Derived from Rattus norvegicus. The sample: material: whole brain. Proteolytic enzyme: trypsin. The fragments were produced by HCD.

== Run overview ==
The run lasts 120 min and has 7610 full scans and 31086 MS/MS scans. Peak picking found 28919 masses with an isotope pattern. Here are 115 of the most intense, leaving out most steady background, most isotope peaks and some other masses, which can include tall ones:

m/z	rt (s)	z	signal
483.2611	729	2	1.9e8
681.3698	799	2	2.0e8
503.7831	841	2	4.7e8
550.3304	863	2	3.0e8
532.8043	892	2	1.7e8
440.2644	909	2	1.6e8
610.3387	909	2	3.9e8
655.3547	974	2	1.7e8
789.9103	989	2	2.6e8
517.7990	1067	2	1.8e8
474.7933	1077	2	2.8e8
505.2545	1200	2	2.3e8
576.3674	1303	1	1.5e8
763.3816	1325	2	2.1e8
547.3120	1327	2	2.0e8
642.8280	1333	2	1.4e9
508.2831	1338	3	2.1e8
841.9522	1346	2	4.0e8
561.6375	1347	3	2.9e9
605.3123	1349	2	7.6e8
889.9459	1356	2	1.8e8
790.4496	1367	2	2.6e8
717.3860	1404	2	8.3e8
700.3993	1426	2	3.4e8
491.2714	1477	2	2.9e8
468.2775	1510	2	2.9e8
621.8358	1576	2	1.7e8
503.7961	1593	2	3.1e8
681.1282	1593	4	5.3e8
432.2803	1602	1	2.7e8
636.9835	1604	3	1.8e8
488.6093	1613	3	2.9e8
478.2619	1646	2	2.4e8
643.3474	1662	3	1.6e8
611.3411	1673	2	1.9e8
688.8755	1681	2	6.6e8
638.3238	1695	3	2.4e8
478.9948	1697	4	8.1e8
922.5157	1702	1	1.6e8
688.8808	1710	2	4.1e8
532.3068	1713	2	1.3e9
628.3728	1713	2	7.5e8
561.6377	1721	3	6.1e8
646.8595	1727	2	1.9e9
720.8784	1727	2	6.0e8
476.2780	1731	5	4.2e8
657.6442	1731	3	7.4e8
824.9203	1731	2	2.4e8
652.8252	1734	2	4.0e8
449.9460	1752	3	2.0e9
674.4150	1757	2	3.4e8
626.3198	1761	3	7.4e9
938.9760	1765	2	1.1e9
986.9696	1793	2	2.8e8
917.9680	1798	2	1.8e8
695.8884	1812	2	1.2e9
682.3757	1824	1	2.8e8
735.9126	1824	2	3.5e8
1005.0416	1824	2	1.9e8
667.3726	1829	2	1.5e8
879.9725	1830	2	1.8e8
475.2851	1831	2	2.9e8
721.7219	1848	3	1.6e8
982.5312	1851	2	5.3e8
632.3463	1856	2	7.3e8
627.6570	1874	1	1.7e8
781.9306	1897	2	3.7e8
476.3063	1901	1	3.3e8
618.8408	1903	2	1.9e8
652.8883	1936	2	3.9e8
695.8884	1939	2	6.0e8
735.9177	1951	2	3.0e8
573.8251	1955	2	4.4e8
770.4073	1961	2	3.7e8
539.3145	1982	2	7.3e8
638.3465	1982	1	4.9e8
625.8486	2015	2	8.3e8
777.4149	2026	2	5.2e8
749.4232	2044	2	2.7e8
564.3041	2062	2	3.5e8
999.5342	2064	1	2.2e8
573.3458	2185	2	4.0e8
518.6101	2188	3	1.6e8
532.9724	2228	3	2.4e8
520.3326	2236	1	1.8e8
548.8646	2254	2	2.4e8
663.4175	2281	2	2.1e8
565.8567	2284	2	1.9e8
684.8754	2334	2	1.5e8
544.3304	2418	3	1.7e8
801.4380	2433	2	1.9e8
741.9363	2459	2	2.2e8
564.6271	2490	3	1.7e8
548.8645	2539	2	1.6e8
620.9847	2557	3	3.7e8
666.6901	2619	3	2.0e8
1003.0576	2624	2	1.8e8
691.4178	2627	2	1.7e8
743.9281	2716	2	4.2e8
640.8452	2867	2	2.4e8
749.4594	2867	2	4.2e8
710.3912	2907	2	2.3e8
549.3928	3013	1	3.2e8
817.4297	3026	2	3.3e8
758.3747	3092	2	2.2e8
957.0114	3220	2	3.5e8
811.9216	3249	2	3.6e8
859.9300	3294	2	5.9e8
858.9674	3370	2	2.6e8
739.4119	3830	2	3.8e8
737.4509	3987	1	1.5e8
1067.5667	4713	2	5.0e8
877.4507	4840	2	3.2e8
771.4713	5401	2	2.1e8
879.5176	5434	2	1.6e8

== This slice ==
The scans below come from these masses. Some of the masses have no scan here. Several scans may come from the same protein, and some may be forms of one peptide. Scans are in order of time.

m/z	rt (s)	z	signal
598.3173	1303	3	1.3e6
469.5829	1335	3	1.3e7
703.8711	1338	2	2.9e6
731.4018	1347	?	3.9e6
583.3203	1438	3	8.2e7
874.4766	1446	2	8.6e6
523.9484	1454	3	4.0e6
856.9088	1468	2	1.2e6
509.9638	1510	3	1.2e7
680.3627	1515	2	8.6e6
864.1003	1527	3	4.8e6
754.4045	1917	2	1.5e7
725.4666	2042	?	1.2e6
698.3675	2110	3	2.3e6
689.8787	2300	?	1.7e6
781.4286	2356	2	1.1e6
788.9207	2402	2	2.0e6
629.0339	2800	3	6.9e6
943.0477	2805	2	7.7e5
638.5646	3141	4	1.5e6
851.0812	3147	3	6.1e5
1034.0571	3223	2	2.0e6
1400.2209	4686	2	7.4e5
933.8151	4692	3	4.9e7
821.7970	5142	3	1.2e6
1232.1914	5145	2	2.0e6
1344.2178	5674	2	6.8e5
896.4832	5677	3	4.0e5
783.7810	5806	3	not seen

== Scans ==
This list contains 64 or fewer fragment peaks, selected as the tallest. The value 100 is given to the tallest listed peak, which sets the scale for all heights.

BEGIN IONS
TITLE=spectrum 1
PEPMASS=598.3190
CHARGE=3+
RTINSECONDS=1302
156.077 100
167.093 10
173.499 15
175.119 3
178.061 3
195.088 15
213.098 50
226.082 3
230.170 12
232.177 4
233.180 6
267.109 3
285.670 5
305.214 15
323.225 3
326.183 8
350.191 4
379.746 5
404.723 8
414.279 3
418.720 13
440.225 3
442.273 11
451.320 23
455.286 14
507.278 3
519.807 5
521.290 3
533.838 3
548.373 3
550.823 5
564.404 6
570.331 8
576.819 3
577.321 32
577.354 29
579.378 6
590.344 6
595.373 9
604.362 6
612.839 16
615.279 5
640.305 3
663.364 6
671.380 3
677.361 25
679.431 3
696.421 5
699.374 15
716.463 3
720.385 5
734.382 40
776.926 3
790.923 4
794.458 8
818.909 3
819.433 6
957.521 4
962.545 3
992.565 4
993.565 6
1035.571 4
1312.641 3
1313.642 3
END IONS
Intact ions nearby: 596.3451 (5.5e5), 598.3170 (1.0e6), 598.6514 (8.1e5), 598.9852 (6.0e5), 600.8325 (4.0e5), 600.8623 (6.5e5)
First choice: (tmtpro)-HQEHYDDIK(tmtpro) (99%)
Peak assignments: b(2)²⁺ at 285.67 | cleaved tag at 305.21 | b(3)²⁺ at 350.19 | a(1) at 414.28 | b(4)²⁺ at 418.72 | b(1) at 442.27 | y(1) at 451.32 | y(2) at 564.40 | b(2) at 570.33 | b(7)²⁺ at 615.28 | a(3) at 671.38 | y(3) at 679.43 | b(3) at 699.37 | y(4) at 794.46 | y(5) at 957.52

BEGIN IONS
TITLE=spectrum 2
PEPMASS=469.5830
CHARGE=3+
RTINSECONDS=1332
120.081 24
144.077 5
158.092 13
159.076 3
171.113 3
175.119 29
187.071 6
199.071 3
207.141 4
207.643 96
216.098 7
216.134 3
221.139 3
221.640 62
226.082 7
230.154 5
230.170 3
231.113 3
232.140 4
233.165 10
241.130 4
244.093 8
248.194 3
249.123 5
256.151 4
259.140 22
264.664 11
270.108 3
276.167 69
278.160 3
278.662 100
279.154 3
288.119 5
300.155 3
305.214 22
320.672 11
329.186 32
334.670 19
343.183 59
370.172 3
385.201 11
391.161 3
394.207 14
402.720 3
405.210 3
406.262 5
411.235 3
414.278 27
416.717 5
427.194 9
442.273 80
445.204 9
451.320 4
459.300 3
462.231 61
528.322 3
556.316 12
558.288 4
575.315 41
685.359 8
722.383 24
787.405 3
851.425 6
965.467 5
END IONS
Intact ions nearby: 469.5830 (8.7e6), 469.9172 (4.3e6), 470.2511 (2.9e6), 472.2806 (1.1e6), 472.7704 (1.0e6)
First choice: (tmtpro)-HNEFIGETR (99%)
Peak assignments: imm(F) at 120.08 | y(1)-NH3 at 158.09 | internal GE-CO at 159.08 | internal IG at 171.11 | y(1) at 175.12 | internal GE at 187.07 | internal NE-CO at 216.10 | b(1)²⁺ at 221.64 | internal NE-H2O at 226.08 | internal NE at 244.09 | y(2)-NH3 at 259.14 | internal GET-H2O at 270.11 | y(2) at 276.17 | b(2)²⁺ at 278.66 | y(5)-H2O²⁺ at 279.15 | internal GET at 288.12 | internal IGE at 300.16 | cleaved tag at 305.21 | b(3)-NH3²⁺ at 334.67 | b(3)²⁺ at 343.18 | internal NEF at 391.16 | y(3) at 405.21 | a(1) at 414.28 | b(4)²⁺ at 416.72 | b(1) at 442.27 | y(4)-NH3 at 445.20 | y(4) at 462.23 | a(2) at 528.32 | b(2) at 556.32 | y(5)-NH3 at 558.29 | y(5) at 575.32 | b(3) at 685.36 | y(6) at 722.38 | y(7) at 851.43 | y(8) at 965.47

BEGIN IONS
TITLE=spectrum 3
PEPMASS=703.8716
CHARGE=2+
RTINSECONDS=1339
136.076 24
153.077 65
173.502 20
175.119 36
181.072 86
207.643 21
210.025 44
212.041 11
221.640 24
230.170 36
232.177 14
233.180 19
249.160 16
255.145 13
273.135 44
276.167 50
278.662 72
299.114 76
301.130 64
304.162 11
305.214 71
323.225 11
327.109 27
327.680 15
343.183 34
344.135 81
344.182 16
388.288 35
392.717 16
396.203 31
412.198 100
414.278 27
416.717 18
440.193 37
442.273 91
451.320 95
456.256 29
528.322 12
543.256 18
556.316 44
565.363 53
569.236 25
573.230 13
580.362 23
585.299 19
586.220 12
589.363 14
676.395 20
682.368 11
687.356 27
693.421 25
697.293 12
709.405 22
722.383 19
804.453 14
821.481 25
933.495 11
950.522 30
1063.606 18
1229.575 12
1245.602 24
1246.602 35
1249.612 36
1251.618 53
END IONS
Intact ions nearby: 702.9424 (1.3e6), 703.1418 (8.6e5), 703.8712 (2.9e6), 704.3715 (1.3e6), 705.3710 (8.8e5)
The same neutral mass as scan 2, at another charge and at about the same time. Recurring here: scan 2's b(1), b(2), b(4)²⁺, y(1), y(2) and y(6).
First choice: (tmtpro)-HNEFIGETR (90%)
Peak assignments: y(1) at 175.12 | y(2) at 276.17 | cleaved tag at 305.21 | a(1) at 414.28 | b(4)²⁺ at 416.72 | b(1) at 442.27 | a(2) at 528.32 | b(2) at 556.32 | y(6) at 722.38

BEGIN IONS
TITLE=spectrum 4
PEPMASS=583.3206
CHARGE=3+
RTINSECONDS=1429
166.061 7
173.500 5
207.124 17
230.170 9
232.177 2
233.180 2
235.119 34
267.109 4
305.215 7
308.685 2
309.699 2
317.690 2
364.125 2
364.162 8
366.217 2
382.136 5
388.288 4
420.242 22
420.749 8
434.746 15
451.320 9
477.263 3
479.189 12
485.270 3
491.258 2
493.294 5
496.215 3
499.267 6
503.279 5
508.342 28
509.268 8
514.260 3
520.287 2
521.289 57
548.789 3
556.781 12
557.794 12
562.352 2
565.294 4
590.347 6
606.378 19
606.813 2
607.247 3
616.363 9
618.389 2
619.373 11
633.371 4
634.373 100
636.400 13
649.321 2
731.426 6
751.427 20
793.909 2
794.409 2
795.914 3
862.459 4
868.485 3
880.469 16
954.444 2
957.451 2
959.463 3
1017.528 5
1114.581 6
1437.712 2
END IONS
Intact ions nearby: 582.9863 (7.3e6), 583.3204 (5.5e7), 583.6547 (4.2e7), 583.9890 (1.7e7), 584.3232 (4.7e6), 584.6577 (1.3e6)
First choice: (tmtpro)-DTLPHEDQGK(tmtpro) (99%)
Peak assignments: internal PH-CO at 207.12 | internal PH at 235.12 | internal HE at 267.11 | cleaved tag at 305.22 | internal HED-H2O at 364.13 | internal PHE at 364.16 | internal HED at 382.14 | b(1) at 420.24 | b(5)²⁺ at 434.75 | y(1) at 451.32 | internal PHED at 479.19 | a(2) at 493.29 | b(6)²⁺ at 499.27 | b(2)-H2O at 503.28 | y(2) at 508.34 | y(6)²⁺ at 509.27 | b(2) at 521.29 | y(7)-H2O²⁺ at 548.79 | b(7)²⁺ at 556.78 | y(7)²⁺ at 557.79 | a(3) at 606.38 | internal PHEDQ at 607.25 | b(3)-H2O at 616.36 | y(3)-H2O at 618.39 | y(3)-NH3 at 619.37 | b(3) at 634.37 | y(3) at 636.40 | b(9)²⁺ at 649.32 | b(4) at 731.43 | y(4) at 751.43 | y(5)-H2O at 862.46 | b(5) at 868.49 | y(5) at 880.47 | y(6) at 1017.53 | y(7) at 1114.58

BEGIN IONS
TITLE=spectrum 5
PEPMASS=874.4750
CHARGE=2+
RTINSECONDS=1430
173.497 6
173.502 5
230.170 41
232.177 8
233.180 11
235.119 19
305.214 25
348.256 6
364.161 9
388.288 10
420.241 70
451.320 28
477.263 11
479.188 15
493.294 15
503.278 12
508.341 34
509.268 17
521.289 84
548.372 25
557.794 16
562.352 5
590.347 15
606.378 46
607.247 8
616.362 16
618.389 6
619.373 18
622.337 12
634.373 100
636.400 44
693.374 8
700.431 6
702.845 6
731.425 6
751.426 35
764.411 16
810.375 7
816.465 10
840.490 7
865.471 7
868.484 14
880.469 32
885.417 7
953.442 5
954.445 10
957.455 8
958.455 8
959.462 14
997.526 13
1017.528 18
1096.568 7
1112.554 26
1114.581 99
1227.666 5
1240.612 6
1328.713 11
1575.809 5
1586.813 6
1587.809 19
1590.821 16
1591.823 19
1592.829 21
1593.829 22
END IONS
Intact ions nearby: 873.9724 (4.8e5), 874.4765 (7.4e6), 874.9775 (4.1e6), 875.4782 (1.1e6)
The same neutral mass as scan 4, at another charge and at about the same time. The peaks in common include that scan's y(2), y(3), y(4), y(5), y(6), y(6)²⁺, y(7) and y(7)²⁺.
First choice: (tmtpro)-DTLPHEDQGK(tmtpro) (99%)
Peak assignments: internal PH at 235.12 | cleaved tag at 305.21 | internal PHE at 364.16 | b(1) at 420.24 | y(1) at 451.32 | internal PHED at 479.19 | a(2) at 493.29 | b(2)-H2O at 503.28 | y(2) at 508.34 | y(6)²⁺ at 509.27 | b(2) at 521.29 | y(7)²⁺ at 557.79 | a(3) at 606.38 | internal PHEDQ at 607.25 | b(3)-H2O at 616.36 | y(3)-H2O at 618.39 | y(3)-NH3 at 619.37 | b(3) at 634.37 | y(3) at 636.40 | b(4) at 731.43 | y(4) at 751.43 | a(5) at 840.49 | prec-H2O²⁺ at 865.47 | b(5) at 868.48 | y(5) at 880.47 | b(6) at 997.53 | y(6) at 1017.53 | y(7)-H2O at 1096.57 | b(7) at 1112.55 | y(7) at 1114.58 | y(8) at 1227.67 | b(8) at 1240.61 | y(9) at 1328.71

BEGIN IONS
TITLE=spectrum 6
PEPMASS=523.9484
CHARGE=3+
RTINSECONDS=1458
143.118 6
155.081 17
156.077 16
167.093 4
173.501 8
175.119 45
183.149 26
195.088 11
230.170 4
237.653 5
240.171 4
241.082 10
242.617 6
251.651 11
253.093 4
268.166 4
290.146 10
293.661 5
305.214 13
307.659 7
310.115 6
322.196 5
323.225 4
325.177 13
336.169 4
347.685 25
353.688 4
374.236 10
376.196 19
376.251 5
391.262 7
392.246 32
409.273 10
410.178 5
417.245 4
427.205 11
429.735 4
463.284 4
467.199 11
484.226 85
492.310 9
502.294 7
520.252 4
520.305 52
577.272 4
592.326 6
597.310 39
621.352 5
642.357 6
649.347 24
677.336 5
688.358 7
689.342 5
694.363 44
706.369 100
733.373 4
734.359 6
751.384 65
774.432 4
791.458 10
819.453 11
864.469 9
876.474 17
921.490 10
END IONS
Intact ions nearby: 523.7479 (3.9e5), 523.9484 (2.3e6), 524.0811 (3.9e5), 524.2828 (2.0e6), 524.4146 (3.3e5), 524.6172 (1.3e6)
First choice: (tmtpro)-SQEGLGPIGHDR (99%)
Peak assignments: internal GP at 155.08 | internal GH-CO at 167.09 | y(1) at 175.12 | internal GH at 195.09 | y(4)²⁺ at 242.62 | internal HD at 253.09 | internal LGP at 268.17 | y(2) at 290.15 | cleaved tag at 305.21 | internal GHD at 310.12 | y(6)²⁺ at 347.69 | y(7)²⁺ at 376.20 | b(1) at 392.25 | y(3)-NH3 at 410.18 | y(3) at 427.21 | y(4)-NH3 at 467.20 | y(4) at 484.23 | a(2) at 492.31 | b(2)-H2O at 502.29 | internal PIGHD at 520.25 | b(2) at 520.31 | y(5) at 597.31 | a(3) at 621.35 | b(3) at 649.35 | y(6)-NH3 at 677.34 | b(4)-H2O at 688.36 | b(4)-NH3 at 689.34 | y(6) at 694.36 | b(4) at 706.37 | y(7)-H2O at 733.37 | y(7)-NH3 at 734.36 | y(7) at 751.38 | a(5) at 791.46 | b(5) at 819.45 | y(8) at 864.47 | b(6) at 876.47 | y(9) at 921.49

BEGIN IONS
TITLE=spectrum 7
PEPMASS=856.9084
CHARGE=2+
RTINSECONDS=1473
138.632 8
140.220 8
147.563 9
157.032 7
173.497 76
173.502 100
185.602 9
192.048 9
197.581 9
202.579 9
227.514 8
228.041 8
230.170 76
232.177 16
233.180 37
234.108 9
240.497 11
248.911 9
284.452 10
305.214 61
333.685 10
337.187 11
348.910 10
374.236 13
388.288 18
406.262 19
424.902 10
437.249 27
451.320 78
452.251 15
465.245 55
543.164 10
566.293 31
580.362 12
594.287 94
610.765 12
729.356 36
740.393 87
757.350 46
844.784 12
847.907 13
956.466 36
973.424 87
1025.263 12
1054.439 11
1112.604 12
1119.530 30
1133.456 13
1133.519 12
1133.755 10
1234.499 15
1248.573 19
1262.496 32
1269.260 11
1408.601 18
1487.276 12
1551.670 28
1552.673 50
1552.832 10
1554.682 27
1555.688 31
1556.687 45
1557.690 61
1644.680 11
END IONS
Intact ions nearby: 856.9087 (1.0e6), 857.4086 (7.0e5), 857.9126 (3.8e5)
First choice: (tmtpro)-C(cam)EYTDC(cam)EK(tmtpro) (99%)
Peak assignments: cleaved tag at 305.21 | a(1) at 437.25 | y(1) at 451.32 | b(1) at 465.25 | a(2) at 566.29 | y(2) at 580.36 | b(2) at 594.29 | a(3) at 729.36 | y(3) at 740.39 | b(3) at 757.35 | prec-H2O²⁺ at 847.91 | y(5) at 956.47 | b(5) at 973.42 | y(6) at 1119.53 | b(6) at 1133.46 | a(7) at 1234.50 | y(7) at 1248.57 | b(7) at 1262.50

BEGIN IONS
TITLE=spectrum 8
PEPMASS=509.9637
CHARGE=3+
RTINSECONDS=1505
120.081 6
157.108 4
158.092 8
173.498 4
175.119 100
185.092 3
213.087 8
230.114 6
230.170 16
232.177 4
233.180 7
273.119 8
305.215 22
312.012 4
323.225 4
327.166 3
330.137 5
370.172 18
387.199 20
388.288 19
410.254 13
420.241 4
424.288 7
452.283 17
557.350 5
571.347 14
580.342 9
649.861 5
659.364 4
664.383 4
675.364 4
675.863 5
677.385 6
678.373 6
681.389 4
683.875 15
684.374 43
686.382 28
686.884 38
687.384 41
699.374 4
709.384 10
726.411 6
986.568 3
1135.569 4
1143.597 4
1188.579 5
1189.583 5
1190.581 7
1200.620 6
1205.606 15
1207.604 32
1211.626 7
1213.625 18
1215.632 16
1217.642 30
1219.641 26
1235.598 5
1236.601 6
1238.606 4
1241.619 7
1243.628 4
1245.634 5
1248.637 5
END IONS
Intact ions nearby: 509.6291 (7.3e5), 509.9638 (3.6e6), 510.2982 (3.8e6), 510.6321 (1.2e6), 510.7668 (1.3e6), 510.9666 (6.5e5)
First choice: (tmtpro)-FQEK(tmtpro)PDR (99%)
Peak assignments: imm(F) at 120.08 | y(1)-H2O at 157.11 | y(1)-NH3 at 158.09 | y(1) at 175.12 | y(2)-NH3 at 273.12 | cleaved tag at 305.22 | y(3)-NH3 at 370.17 | y(3) at 387.20 | y(4)²⁺ at 410.25 | a(1) at 424.29 | b(1) at 452.28 | b(4)²⁺ at 571.35 | b(2) at 580.34 | b(6)²⁺ at 677.39 | a(3) at 681.39 | b(3) at 709.38

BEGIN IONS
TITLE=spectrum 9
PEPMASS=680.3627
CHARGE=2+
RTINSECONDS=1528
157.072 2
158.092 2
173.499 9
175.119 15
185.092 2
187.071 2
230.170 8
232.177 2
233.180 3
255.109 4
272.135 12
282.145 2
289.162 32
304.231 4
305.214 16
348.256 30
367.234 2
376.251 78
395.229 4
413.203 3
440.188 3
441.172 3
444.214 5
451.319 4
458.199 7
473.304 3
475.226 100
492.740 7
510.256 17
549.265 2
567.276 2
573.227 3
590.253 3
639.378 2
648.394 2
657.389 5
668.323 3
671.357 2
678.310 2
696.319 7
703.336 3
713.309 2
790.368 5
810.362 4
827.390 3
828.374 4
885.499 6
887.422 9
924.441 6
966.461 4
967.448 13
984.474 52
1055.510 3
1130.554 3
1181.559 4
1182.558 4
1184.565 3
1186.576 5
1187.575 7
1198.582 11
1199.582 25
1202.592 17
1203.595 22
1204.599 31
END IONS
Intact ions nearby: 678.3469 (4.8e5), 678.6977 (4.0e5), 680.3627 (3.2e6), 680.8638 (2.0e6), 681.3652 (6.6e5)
First choice: (tmtpro)-APPSLDGENR (99%)
Peak assignments: y(1)-NH3 at 158.09 | y(1) at 175.12 | internal PS at 185.09 | internal GE at 187.07 | y(2)-NH3 at 272.14 | internal PPS at 282.15 | y(2) at 289.16 | cleaved tag at 305.21 | a(1) at 348.26 | b(1) at 376.25 | internal PPSL at 395.23 | internal PSLD at 413.20 | y(8)²⁺ at 444.21 | y(4)-NH3 at 458.20 | b(2) at 473.30 | y(4) at 475.23 | y(9)²⁺ at 492.74 | internal PPSLD at 510.26 | internal PPSLDG at 567.28 | y(5)-NH3 at 573.23 | y(5) at 590.25 | b(4)-H2O at 639.38 | b(4) at 657.39 | prec-H2O²⁺ at 671.36 | y(6) at 703.34 | y(7) at 790.37 | b(6) at 885.50 | y(8) at 887.42 | y(9)-H2O at 966.46 | y(9)-NH3 at 967.45 | y(9) at 984.47

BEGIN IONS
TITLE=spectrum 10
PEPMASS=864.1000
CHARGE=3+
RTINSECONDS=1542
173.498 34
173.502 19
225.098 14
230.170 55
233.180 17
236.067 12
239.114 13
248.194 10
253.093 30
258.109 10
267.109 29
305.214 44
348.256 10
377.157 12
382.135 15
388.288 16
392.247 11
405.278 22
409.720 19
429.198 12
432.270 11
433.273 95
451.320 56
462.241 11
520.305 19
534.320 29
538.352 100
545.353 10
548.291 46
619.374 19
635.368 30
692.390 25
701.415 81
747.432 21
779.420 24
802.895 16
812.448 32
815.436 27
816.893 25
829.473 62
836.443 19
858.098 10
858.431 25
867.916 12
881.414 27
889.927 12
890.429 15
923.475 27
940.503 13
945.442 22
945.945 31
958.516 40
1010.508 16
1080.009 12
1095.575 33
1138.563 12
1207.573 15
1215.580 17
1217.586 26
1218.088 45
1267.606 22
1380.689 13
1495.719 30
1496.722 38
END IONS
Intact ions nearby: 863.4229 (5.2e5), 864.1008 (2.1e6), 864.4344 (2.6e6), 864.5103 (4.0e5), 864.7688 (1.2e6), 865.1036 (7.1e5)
First choice: (tmtpro)-QTTGSGSSQELDHEQYSK(tmtpro) (99%)
Peak assignments: internal DH-CO at 225.10 | internal HE-CO at 239.11 | internal DH at 253.09 | internal QE at 258.11 | internal HE at 267.11 | cleaved tag at 305.21 | internal DHE at 382.14 | a(1) at 405.28 | b(1) at 433.27 | y(1) at 451.32 | b(2) at 534.32 | y(2) at 538.35 | y(6)²⁺ at 548.29 | b(3) at 635.37 | b(4) at 692.39 | y(3) at 701.42 | b(5) at 779.42 | y(4)-NH3 at 812.45 | b(13)²⁺ at 816.89 | y(4) at 829.47 | b(6) at 836.44 | prec-H2O³⁺ at 858.10 | prec-NH3³⁺ at 858.43 | b(14)²⁺ at 881.41 | b(7) at 923.48 | y(5)-H2O at 940.50 | b(15)²⁺ at 945.44 | b(15)²⁺+i at 945.95 | y(5) at 958.52 | b(8) at 1010.51 | y(6) at 1095.58 | b(9) at 1138.56 | b(10) at 1267.61 | b(11) at 1380.69 | b(12) at 1495.72 | b(12)+i at 1496.72

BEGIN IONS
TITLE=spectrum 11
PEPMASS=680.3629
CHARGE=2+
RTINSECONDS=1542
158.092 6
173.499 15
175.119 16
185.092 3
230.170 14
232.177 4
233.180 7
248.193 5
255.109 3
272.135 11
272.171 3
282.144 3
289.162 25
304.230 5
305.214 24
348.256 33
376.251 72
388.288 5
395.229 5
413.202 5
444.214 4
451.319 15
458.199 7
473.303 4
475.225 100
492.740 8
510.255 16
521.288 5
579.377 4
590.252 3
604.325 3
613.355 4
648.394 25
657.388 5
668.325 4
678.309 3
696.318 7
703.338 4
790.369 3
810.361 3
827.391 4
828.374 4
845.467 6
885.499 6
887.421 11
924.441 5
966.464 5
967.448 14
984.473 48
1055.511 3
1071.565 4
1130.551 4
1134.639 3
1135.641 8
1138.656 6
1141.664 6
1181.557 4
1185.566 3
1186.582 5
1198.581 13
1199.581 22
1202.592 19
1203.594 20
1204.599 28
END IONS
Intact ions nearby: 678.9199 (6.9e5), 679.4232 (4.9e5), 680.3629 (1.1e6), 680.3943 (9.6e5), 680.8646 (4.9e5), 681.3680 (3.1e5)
Same precursor as scan 9 and at about the same time. Shared peaks include scan 9's y(4), y(5), y(6), y(7), y(8), y(8)²⁺, y(9) and y(9)²⁺.
First choice: (tmtpro)-APPSLDGENR (99%)
Peak assignments: y(1)-NH3 at 158.09 | y(1) at 175.12 | internal PS at 185.09 | y(2)-NH3 at 272.14 | internal PPS at 282.14 | y(2) at 289.16 | cleaved tag at 305.21 | a(1) at 348.26 | b(1) at 376.25 | internal PPSL at 395.23 | internal PSLD at 413.20 | y(8)²⁺ at 444.21 | y(4)-NH3 at 458.20 | b(2) at 473.30 | y(4) at 475.23 | y(9)²⁺ at 492.74 | internal PPSLD at 510.26 | y(5) at 590.25 | b(4) at 657.39 | y(6) at 703.34 | y(7) at 790.37 | b(6) at 885.50 | y(8) at 887.42 | y(9)-H2O at 966.46 | y(9)-NH3 at 967.45 | y(9) at 984.47 | b(8) at 1071.57

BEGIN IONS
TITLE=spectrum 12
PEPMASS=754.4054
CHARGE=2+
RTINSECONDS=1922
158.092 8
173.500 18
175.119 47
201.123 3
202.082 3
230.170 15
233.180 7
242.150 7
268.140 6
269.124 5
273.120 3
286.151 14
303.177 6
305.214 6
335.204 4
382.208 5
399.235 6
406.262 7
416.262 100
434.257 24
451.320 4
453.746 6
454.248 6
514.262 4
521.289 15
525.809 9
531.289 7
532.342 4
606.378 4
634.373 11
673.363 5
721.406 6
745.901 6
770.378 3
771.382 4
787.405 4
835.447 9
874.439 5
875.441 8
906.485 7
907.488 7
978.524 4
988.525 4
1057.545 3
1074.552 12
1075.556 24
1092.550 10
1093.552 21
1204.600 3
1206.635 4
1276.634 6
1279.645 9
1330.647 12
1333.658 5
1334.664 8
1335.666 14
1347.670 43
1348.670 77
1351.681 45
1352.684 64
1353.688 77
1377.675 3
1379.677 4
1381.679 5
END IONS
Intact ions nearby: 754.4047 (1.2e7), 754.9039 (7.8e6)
First choice: (tmtpro)-ESLSNAADLQR (99%)
Peak assignments: y(1)-NH3 at 158.09 | y(1) at 175.12 | internal SNA at 273.12 | y(2)-NH3 at 286.15 | y(2) at 303.18 | cleaved tag at 305.21 | y(3)-NH3 at 399.24 | a(1) at 406.26 | y(3) at 416.26 | b(1) at 434.26 | y(4)-NH3 at 514.26 | b(2) at 521.29 | y(4) at 531.29 | a(3) at 606.38 | b(3) at 634.37 | y(6) at 673.36 | b(4) at 721.41 | y(7)-NH3 at 770.38 | y(7) at 787.41 | b(5) at 835.45 | y(8) at 874.44 | b(6) at 906.49 | b(6)+i at 907.49 | y(10) at 1074.55 | b(8) at 1092.55

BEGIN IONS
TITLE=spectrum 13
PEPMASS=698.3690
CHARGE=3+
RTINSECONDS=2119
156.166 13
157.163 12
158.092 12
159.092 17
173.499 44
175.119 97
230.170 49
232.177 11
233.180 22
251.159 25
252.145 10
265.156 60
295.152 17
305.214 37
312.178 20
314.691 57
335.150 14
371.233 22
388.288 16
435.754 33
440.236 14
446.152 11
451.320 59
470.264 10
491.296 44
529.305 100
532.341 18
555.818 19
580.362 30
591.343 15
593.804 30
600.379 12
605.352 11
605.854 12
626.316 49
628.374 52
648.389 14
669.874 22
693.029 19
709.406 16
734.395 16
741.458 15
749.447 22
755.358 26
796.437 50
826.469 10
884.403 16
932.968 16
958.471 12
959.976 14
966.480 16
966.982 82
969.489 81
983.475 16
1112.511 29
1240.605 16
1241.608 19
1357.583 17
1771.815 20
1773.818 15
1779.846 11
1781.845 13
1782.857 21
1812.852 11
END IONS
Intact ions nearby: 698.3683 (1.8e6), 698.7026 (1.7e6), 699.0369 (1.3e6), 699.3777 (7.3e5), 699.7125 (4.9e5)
First choice: (tmtpro)-K(tmtpro)EDEVEEWQHR (99%)
Peak assignments: y(1)-NH3 at 158.09 | imm(W) at 159.09 | y(1) at 175.12 | y(2)-NH3 at 295.15 | cleaved tag at 305.21 | y(2) at 312.18 | y(3) at 440.24 | b(3)²⁺ at 491.30 | b(4)²⁺ at 555.82 | b(5)²⁺ at 605.35 | b(5)²⁺+i at 605.85 | y(4) at 626.32 | b(6)²⁺ at 669.87 | b(7)²⁺ at 734.40 | y(5) at 755.36 | y(6) at 884.40 | y(7) at 983.48 | y(8) at 1112.51

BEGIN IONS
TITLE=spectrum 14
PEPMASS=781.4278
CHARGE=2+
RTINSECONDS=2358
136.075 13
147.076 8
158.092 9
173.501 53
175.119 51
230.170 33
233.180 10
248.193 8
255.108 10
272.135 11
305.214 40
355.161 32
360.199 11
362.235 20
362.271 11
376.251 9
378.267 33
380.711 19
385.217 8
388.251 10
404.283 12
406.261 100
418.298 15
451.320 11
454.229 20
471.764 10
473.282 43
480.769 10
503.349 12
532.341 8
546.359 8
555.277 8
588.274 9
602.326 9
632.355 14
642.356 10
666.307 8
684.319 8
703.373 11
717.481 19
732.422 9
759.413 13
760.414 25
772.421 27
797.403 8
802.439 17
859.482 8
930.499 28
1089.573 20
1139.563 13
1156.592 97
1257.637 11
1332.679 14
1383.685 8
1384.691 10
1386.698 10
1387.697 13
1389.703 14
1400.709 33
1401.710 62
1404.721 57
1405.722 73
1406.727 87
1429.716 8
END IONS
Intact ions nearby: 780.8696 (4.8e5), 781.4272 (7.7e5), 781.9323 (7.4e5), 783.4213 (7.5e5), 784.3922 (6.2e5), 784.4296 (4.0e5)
First choice: (tmtpro)-TPEQVTEIANR (99%)
Peak assignments: y(1)-NH3 at 158.09 | y(1) at 175.12 | y(2)-NH3 at 272.14 | cleaved tag at 305.21 | internal PEQ at 355.16 | y(3) at 360.20 | a(1) at 378.27 | b(1) at 406.26 | internal PEQV at 454.23 | y(4) at 473.28 | internal PEQVT at 555.28 | y(5) at 602.33 | b(3) at 632.36 | internal PEQVTE at 684.32 | y(6) at 703.37 | a(4) at 732.42 | b(4) at 760.41 | prec-H2O²⁺ at 772.42 | y(7) at 802.44 | b(5) at 859.48 | y(8) at 930.50 | b(7) at 1089.57 | y(10)-NH3 at 1139.56 | y(10) at 1156.59

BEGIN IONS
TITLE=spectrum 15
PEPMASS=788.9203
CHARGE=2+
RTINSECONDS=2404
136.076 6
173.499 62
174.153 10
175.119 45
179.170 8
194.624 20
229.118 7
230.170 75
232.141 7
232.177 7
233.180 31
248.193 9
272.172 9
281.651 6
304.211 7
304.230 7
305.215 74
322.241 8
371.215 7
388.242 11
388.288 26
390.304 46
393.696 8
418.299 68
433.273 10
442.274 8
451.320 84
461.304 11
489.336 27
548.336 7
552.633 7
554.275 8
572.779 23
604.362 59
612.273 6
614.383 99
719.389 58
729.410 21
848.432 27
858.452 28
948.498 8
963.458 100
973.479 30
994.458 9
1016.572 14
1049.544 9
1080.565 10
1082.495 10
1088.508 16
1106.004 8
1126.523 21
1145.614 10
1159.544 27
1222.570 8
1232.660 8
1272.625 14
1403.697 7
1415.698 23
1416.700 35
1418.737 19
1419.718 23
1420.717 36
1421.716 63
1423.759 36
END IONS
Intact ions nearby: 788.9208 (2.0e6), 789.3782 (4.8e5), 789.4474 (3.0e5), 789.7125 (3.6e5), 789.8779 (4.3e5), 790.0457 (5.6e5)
First choice: (tmtpro)-LADDEDYK(tmtpro) (99%)
Peak assignments: imm(Y) at 136.08 | cleaved tag at 305.22 | a(1) at 390.30 | b(1) at 418.30 | y(1) at 451.32 | b(2) at 489.34 | b(3) at 604.36 | y(2) at 614.38 | b(4) at 719.39 | y(3) at 729.41 | b(5) at 848.43 | y(4) at 858.45 | b(6) at 963.46 | y(5) at 973.48 | y(6) at 1088.51 | b(7) at 1126.52 | y(7) at 1159.54

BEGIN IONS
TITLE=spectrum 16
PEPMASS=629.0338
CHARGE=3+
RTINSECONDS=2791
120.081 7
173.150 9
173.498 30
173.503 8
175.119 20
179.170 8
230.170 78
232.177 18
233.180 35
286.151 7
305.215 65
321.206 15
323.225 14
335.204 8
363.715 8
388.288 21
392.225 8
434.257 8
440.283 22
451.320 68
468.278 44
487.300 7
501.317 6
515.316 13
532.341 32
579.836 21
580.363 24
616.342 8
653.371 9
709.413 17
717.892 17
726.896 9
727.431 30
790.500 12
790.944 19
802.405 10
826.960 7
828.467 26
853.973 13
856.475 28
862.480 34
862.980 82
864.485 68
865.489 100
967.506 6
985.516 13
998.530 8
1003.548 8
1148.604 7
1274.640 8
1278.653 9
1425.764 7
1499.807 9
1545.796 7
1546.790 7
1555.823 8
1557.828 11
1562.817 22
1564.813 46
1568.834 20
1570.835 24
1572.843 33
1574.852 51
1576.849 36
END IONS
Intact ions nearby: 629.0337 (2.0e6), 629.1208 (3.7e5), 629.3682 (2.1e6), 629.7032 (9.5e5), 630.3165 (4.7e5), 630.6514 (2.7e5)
First choice: (tmtpro)-YK(tmtpro)EEFEK(tmtpro) (99%)
Peak assignments: imm(F) at 120.08 | cleaved tag at 305.22 | a(1) at 440.28 | y(1) at 451.32 | b(1) at 468.28 | b(3)²⁺ at 515.32 | b(4)²⁺ at 579.84 | y(2) at 580.36 | b(5)²⁺ at 653.37 | y(6)²⁺ at 709.41 | b(6)²⁺ at 717.89 | y(3) at 727.43 | y(4) at 856.48 | y(5)-H2O at 967.51 | y(5) at 985.52

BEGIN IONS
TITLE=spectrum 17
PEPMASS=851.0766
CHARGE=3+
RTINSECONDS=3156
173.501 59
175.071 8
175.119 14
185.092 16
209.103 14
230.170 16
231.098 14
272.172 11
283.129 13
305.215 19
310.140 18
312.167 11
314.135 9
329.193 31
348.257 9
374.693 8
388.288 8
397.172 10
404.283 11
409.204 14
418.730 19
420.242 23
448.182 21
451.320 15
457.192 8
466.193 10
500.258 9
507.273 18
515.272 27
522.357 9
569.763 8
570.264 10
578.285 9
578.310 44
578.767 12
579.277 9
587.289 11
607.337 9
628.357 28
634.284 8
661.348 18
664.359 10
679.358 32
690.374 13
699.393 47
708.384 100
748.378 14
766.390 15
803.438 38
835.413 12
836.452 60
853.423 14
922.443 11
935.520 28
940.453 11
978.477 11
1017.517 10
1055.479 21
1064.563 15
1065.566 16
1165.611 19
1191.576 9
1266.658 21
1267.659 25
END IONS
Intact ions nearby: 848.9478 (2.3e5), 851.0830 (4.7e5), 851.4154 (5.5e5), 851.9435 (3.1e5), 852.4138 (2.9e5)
First choice: (tmtpro)-DSATSSSDTETTEVHALWGPR (99%)
Peak assignments: internal SS at 175.07 | y(1) at 175.12 | internal HA at 209.10 | internal TE at 231.10 | y(2) at 272.17 | cleaved tag at 305.22 | y(3)-NH3 at 312.17 | y(3) at 329.19 | y(7)²⁺ at 418.73 | b(1) at 420.24 | b(2) at 507.27 | y(4) at 515.27 | b(3) at 578.31 | y(5) at 628.36 | b(4)-H2O at 661.35 | b(4) at 679.36 | y(6) at 699.39 | b(5)-H2O at 748.38 | b(5) at 766.39 | b(6)-H2O at 835.41 | y(7) at 836.45 | b(6) at 853.42 | b(7)-H2O at 922.44 | y(8) at 935.52 | b(7) at 940.45 | b(8) at 1055.48 | y(9) at 1064.56 | y(9)+i at 1065.57 | y(10) at 1165.61 | y(11) at 1266.66 | y(11)+i at 1267.66

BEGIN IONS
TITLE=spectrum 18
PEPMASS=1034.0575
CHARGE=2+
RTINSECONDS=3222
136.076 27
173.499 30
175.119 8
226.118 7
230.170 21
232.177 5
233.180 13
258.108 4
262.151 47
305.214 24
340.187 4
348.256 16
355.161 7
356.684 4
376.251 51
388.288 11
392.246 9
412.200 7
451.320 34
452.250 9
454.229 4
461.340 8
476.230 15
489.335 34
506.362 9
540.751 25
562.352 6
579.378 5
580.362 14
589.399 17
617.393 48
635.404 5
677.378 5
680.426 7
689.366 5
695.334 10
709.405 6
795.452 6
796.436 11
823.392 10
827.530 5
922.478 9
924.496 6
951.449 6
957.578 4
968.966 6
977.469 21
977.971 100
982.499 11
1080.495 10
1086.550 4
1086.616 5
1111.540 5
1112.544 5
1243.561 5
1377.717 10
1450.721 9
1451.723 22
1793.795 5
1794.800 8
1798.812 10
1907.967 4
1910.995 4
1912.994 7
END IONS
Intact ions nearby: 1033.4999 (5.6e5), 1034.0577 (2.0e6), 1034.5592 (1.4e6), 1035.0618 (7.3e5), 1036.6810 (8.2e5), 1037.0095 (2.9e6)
First choice: (tmtpro)-ALQPLEEGESEEK(tmtpro) (99%)
Peak assignments: cleaved tag at 305.21 | internal PLE at 340.19 | a(1) at 348.26 | b(1) at 376.25 | y(1) at 451.32 | a(2) at 461.34 | b(2) at 489.34 | y(2)-H2O at 562.35 | y(2) at 580.36 | a(3) at 589.40 | b(3) at 617.39 | y(3) at 709.41 | y(4) at 796.44 | b(5) at 827.53 | y(6) at 982.50 | y(7) at 1111.54 | y(7)+i at 1112.54 | y(10) at 1450.72

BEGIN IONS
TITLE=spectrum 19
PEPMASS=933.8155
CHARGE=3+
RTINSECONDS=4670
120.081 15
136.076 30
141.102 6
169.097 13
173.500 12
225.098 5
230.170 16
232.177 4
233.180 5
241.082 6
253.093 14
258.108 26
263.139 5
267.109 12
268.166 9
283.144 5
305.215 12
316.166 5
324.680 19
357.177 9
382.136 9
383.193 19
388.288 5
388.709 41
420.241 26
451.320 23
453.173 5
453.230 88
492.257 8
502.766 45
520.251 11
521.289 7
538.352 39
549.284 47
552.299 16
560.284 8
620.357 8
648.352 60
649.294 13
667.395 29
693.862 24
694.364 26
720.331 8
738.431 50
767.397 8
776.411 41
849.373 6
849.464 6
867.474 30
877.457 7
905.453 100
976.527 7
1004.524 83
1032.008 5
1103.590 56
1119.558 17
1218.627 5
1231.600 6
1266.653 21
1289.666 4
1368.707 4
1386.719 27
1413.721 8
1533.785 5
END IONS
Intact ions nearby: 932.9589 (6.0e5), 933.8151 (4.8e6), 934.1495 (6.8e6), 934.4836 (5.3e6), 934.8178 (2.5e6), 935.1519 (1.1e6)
First choice: (tmtpro)-DEVQEVVYFPAVDHEAESK(tmtpro) (99%)
Peak assignments: imm(F) at 120.08 | imm(Y) at 136.08 | internal PA-CO at 141.10 | internal PA at 169.10 | internal DH-CO at 225.10 | internal DH at 253.09 | internal QE at 258.11 | internal VY at 263.14 | internal HE at 267.11 | internal PAV at 268.17 | cleaved tag at 305.22 | internal FPA at 316.17 | internal EVQ at 357.18 | internal DHE at 382.14 | internal PAVD at 383.19 | b(1) at 420.24 | y(1) at 451.32 | internal DHEA at 453.17 | y(6)²⁺ at 502.77 | internal PAVDH at 520.25 | a(2) at 521.29 | y(2) at 538.35 | b(2) at 549.28 | y(7)²⁺ at 560.28 | a(3) at 620.36 | b(3) at 648.35 | internal PAVDHE at 649.29 | y(3) at 667.40 | y(10)²⁺ at 693.86 | y(10)²⁺+i at 694.36 | y(4) at 738.43 | y(11)²⁺ at 767.40 | b(4) at 776.41 | y(5)-H2O at 849.46 | y(5) at 867.47 | a(5) at 877.46 | b(5) at 905.45 | a(6) at 976.53 | b(6) at 1004.52 | b(7) at 1103.59 | y(7) at 1119.56 | y(8) at 1218.63 | b(8) at 1266.65 | y(9) at 1289.67 | y(10)-H2O at 1368.71 | y(10) at 1386.72 | b(9) at 1413.72 | y(11) at 1533.79

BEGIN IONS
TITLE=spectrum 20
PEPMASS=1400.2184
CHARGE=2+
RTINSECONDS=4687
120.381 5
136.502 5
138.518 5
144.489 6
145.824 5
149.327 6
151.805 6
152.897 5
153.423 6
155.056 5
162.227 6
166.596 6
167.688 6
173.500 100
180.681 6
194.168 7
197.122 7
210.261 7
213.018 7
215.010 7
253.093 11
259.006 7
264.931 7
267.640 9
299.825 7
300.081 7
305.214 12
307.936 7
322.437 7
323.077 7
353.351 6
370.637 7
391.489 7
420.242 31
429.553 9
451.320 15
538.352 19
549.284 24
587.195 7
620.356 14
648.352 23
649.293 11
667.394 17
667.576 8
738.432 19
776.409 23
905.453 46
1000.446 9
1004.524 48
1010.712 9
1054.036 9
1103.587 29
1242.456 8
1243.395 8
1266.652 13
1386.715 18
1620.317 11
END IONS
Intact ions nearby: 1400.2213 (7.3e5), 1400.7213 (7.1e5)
The same neutral mass as scan 19, in a different charge state and at about the same time. Recurring here: that scan's b(6), b(7), b(8), y(1), y(2), y(3), y(4) and y(10).
First choice: (tmtpro)-DEVQEVVYFPAVDHEAESK(tmtpro) (99%)
Peak assignments: internal DH at 253.09 | cleaved tag at 305.21 | b(1) at 420.24 | y(1) at 451.32 | y(2) at 538.35 | b(2) at 549.28 | a(3) at 620.36 | b(3) at 648.35 | internal PAVDHE at 649.29 | y(3) at 667.39 | y(4) at 738.43 | b(4) at 776.41 | b(5) at 905.45 | b(6) at 1004.52 | b(7) at 1103.59 | b(8) at 1266.65 | y(10) at 1386.72

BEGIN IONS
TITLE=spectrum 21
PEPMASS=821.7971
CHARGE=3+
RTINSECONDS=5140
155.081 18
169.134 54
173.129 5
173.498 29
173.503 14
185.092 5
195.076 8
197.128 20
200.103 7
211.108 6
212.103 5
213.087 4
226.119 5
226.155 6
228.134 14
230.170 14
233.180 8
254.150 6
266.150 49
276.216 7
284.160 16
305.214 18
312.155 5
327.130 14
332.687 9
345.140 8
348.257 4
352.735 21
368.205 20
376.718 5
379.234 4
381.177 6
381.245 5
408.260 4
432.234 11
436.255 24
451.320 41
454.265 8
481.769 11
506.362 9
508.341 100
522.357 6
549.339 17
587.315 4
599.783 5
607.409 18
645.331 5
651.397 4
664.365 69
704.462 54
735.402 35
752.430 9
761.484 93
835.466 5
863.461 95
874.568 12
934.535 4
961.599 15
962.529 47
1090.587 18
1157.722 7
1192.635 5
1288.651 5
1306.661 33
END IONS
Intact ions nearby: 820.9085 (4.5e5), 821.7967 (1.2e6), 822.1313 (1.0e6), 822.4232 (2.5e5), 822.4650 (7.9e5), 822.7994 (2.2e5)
First choice: (tmtpro)-MLDAQVQTDPVSIGPVGK(tmtpro) (99%)
Peak assignments: internal GP at 155.08 | internal PV-CO at 169.13 | internal DP-CO at 185.09 | internal PV at 197.13 | internal AQ at 200.10 | internal DP at 213.09 | internal QV at 228.13 | internal GPV at 254.15 | internal PVS-H2O at 266.15 | internal PVS at 284.16 | cleaved tag at 305.21 | internal DPV at 312.16 | internal QTD-H2O at 327.13 | internal QTD at 345.14 | y(4)²⁺ at 352.74 | y(5)²⁺ at 381.25 | a(1) at 408.26 | b(1) at 436.26 | y(1) at 451.32 | internal PVSIG at 454.27 | y(2) at 508.34 | b(2) at 549.34 | y(3) at 607.41 | b(3) at 664.37 | y(4) at 704.46 | b(4) at 735.40 | y(5) at 761.48 | a(5) at 835.47 | b(5) at 863.46 | y(6) at 874.57 | a(6) at 934.54 | y(7) at 961.60 | b(6) at 962.53 | b(7) at 1090.59 | y(9) at 1157.72 | b(9)-H2O at 1288.65 | b(9) at 1306.66

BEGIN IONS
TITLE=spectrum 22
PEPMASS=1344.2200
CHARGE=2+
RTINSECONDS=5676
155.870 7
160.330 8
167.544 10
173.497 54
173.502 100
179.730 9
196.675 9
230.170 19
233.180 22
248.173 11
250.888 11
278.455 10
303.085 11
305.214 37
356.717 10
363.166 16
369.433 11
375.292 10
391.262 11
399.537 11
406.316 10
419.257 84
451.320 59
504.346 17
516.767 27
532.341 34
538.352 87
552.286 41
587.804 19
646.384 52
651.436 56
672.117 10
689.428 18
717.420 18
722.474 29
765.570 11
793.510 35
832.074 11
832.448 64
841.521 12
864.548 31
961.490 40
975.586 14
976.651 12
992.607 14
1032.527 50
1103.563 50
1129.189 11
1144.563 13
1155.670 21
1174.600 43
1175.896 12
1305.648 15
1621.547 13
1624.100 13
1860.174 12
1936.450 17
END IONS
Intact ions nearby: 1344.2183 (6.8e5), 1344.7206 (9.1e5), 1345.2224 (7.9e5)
First choice: (tmtpro)-NINADEAAAMGAVYQAAALSK(tmtpro) (99%)
Peak assignments: cleaved tag at 305.21 | internal YQA at 363.17 | a(1) at 391.26 | b(1) at 419.26 | y(1) at 451.32 | a(2) at 504.35 | b(2) at 532.34 | y(2) at 538.35 | b(3) at 646.38 | y(3) at 651.44 | a(4) at 689.43 | b(4) at 717.42 | y(4) at 722.47 | y(5) at 793.51 | b(5) at 832.45 | y(6) at 864.55 | b(6) at 961.49 | y(7)-NH3 at 975.59 | y(7) at 992.61 | b(7) at 1032.53 | b(8) at 1103.56 | y(8) at 1155.67 | b(9) at 1174.60 | b(10) at 1305.65

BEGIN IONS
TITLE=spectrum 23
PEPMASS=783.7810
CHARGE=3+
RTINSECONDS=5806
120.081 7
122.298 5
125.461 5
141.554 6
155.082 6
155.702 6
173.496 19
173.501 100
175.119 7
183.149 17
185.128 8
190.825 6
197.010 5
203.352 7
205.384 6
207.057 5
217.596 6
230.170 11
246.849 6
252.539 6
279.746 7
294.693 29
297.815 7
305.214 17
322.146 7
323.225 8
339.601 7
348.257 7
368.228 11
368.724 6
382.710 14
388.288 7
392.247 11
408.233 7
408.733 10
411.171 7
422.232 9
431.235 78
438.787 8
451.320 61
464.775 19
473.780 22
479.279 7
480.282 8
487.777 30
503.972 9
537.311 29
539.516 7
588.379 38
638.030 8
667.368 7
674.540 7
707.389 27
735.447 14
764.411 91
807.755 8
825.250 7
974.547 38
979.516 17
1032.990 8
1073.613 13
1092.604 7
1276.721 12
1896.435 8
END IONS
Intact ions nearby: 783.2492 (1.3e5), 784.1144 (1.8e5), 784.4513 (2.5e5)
First choice: (tmtpro)-SSLDGPIVLAIEDFHK(tmtpro) (99%)
Peak assignments: imm(F) at 120.08 | y(2)²⁺ at 294.69 | cleaved tag at 305.21 | y(3)²⁺ at 368.23 | b(1) at 392.25 | y(1) at 451.32 | b(2) at 479.28 | y(2) at 588.38 | b(4) at 707.39 | y(3) at 735.45 | b(5) at 764.41 | b(7) at 974.55 | y(5) at 979.52 | b(8) at 1073.61 | y(6) at 1092.60 | y(8) at 1276.72

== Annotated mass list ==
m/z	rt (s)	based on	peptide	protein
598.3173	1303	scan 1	(tmtpro)-HQEHYDDIK(tmtpro)	Spta1
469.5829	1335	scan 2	(tmtpro)-HNEFIGETR	Rph3a (or a close relative)
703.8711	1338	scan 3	(tmtpro)-HNEFIGETR	Rph3a (or a close relative)
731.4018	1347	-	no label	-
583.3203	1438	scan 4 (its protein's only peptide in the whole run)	(tmtpro)-DTLPHEDQGK(tmtpro)	Serpina3k (rests on one peptide)
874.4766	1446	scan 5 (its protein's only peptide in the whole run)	(tmtpro)-DTLPHEDQGK(tmtpro)	Serpina3k (rests on one peptide)
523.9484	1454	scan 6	(tmtpro)-SQEGLGPIGHDR	Dock9
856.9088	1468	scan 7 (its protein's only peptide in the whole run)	(tmtpro)-C(cam)EYTDC(cam)EK(tmtpro)	Ptprc (rests on one peptide)
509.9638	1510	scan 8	(tmtpro)-FQEK(tmtpro)PDR	Scrn1
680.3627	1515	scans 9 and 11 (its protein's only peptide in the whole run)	(tmtpro)-APPSLDGENR	Arhgef11 (rests on one peptide)
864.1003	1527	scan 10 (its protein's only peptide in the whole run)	(tmtpro)-QTTGSGSSQELDHEQYSK(tmtpro)	Rims1 (rests on one peptide)
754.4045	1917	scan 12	(tmtpro)-ESLSNAADLQR	Spta1
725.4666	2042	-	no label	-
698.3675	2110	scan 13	(tmtpro)-K(tmtpro)EDEVEEWQHR	Ezr
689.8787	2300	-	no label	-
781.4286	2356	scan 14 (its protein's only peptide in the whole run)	(tmtpro)-TPEQVTEIANR	Timm50 (rests on one peptide)
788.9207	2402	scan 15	(tmtpro)-LADDEDYK(tmtpro)	Spta1
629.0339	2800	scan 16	(tmtpro)-YK(tmtpro)EEFEK(tmtpro)	Lasp1
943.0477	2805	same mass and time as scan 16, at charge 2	(tmtpro)-YK(tmtpro)EEFEK(tmtpro)	Lasp1
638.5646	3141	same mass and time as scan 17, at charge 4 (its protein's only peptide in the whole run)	(tmtpro)-DSATSSSDTETTEVHALWGPR	Clcn2 (rests on one peptide)
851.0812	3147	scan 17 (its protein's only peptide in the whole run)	(tmtpro)-DSATSSSDTETTEVHALWGPR	Clcn2 (rests on one peptide)
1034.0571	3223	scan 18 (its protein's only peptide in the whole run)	(tmtpro)-ALQPLEEGESEEK(tmtpro)	Mvp (rests on one peptide)
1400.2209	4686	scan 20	(tmtpro)-DEVQEVVYFPAVDHEAESK(tmtpro)	Scrn1
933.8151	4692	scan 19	(tmtpro)-DEVQEVVYFPAVDHEAESK(tmtpro)	Scrn1
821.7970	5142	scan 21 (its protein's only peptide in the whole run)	(tmtpro)-MLDAQVQTDPVSIGPVGK(tmtpro)	Bcas1 (rests on one peptide)
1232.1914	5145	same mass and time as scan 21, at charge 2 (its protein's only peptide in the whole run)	(tmtpro)-MLDAQVQTDPVSIGPVGK(tmtpro)	Bcas1 (rests on one peptide)
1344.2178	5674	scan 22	(tmtpro)-NINADEAAAMGAVYQAAALSK(tmtpro)	Hyou1
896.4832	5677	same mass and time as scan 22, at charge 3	(tmtpro)-NINADEAAAMGAVYQAAALSK(tmtpro)	Hyou1
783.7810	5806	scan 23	(tmtpro)-SSLDGPIVLAIEDFHK(tmtpro)	Cyfip2

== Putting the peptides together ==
- Scans 1, 12 and 15: 3 peptides of Spectrin alpha chain, erythrocytic 1 (Spta1, D4A678). These scans cover residues 256-266, 602-609 and 1329-1337 of its 2415 residues.
- Scans 8, 19 and 20: 2 peptides of Secernin-1 (Scrn1, Q6AY84). These scans cover residues 33-51 and 337-343 of its 414 residues.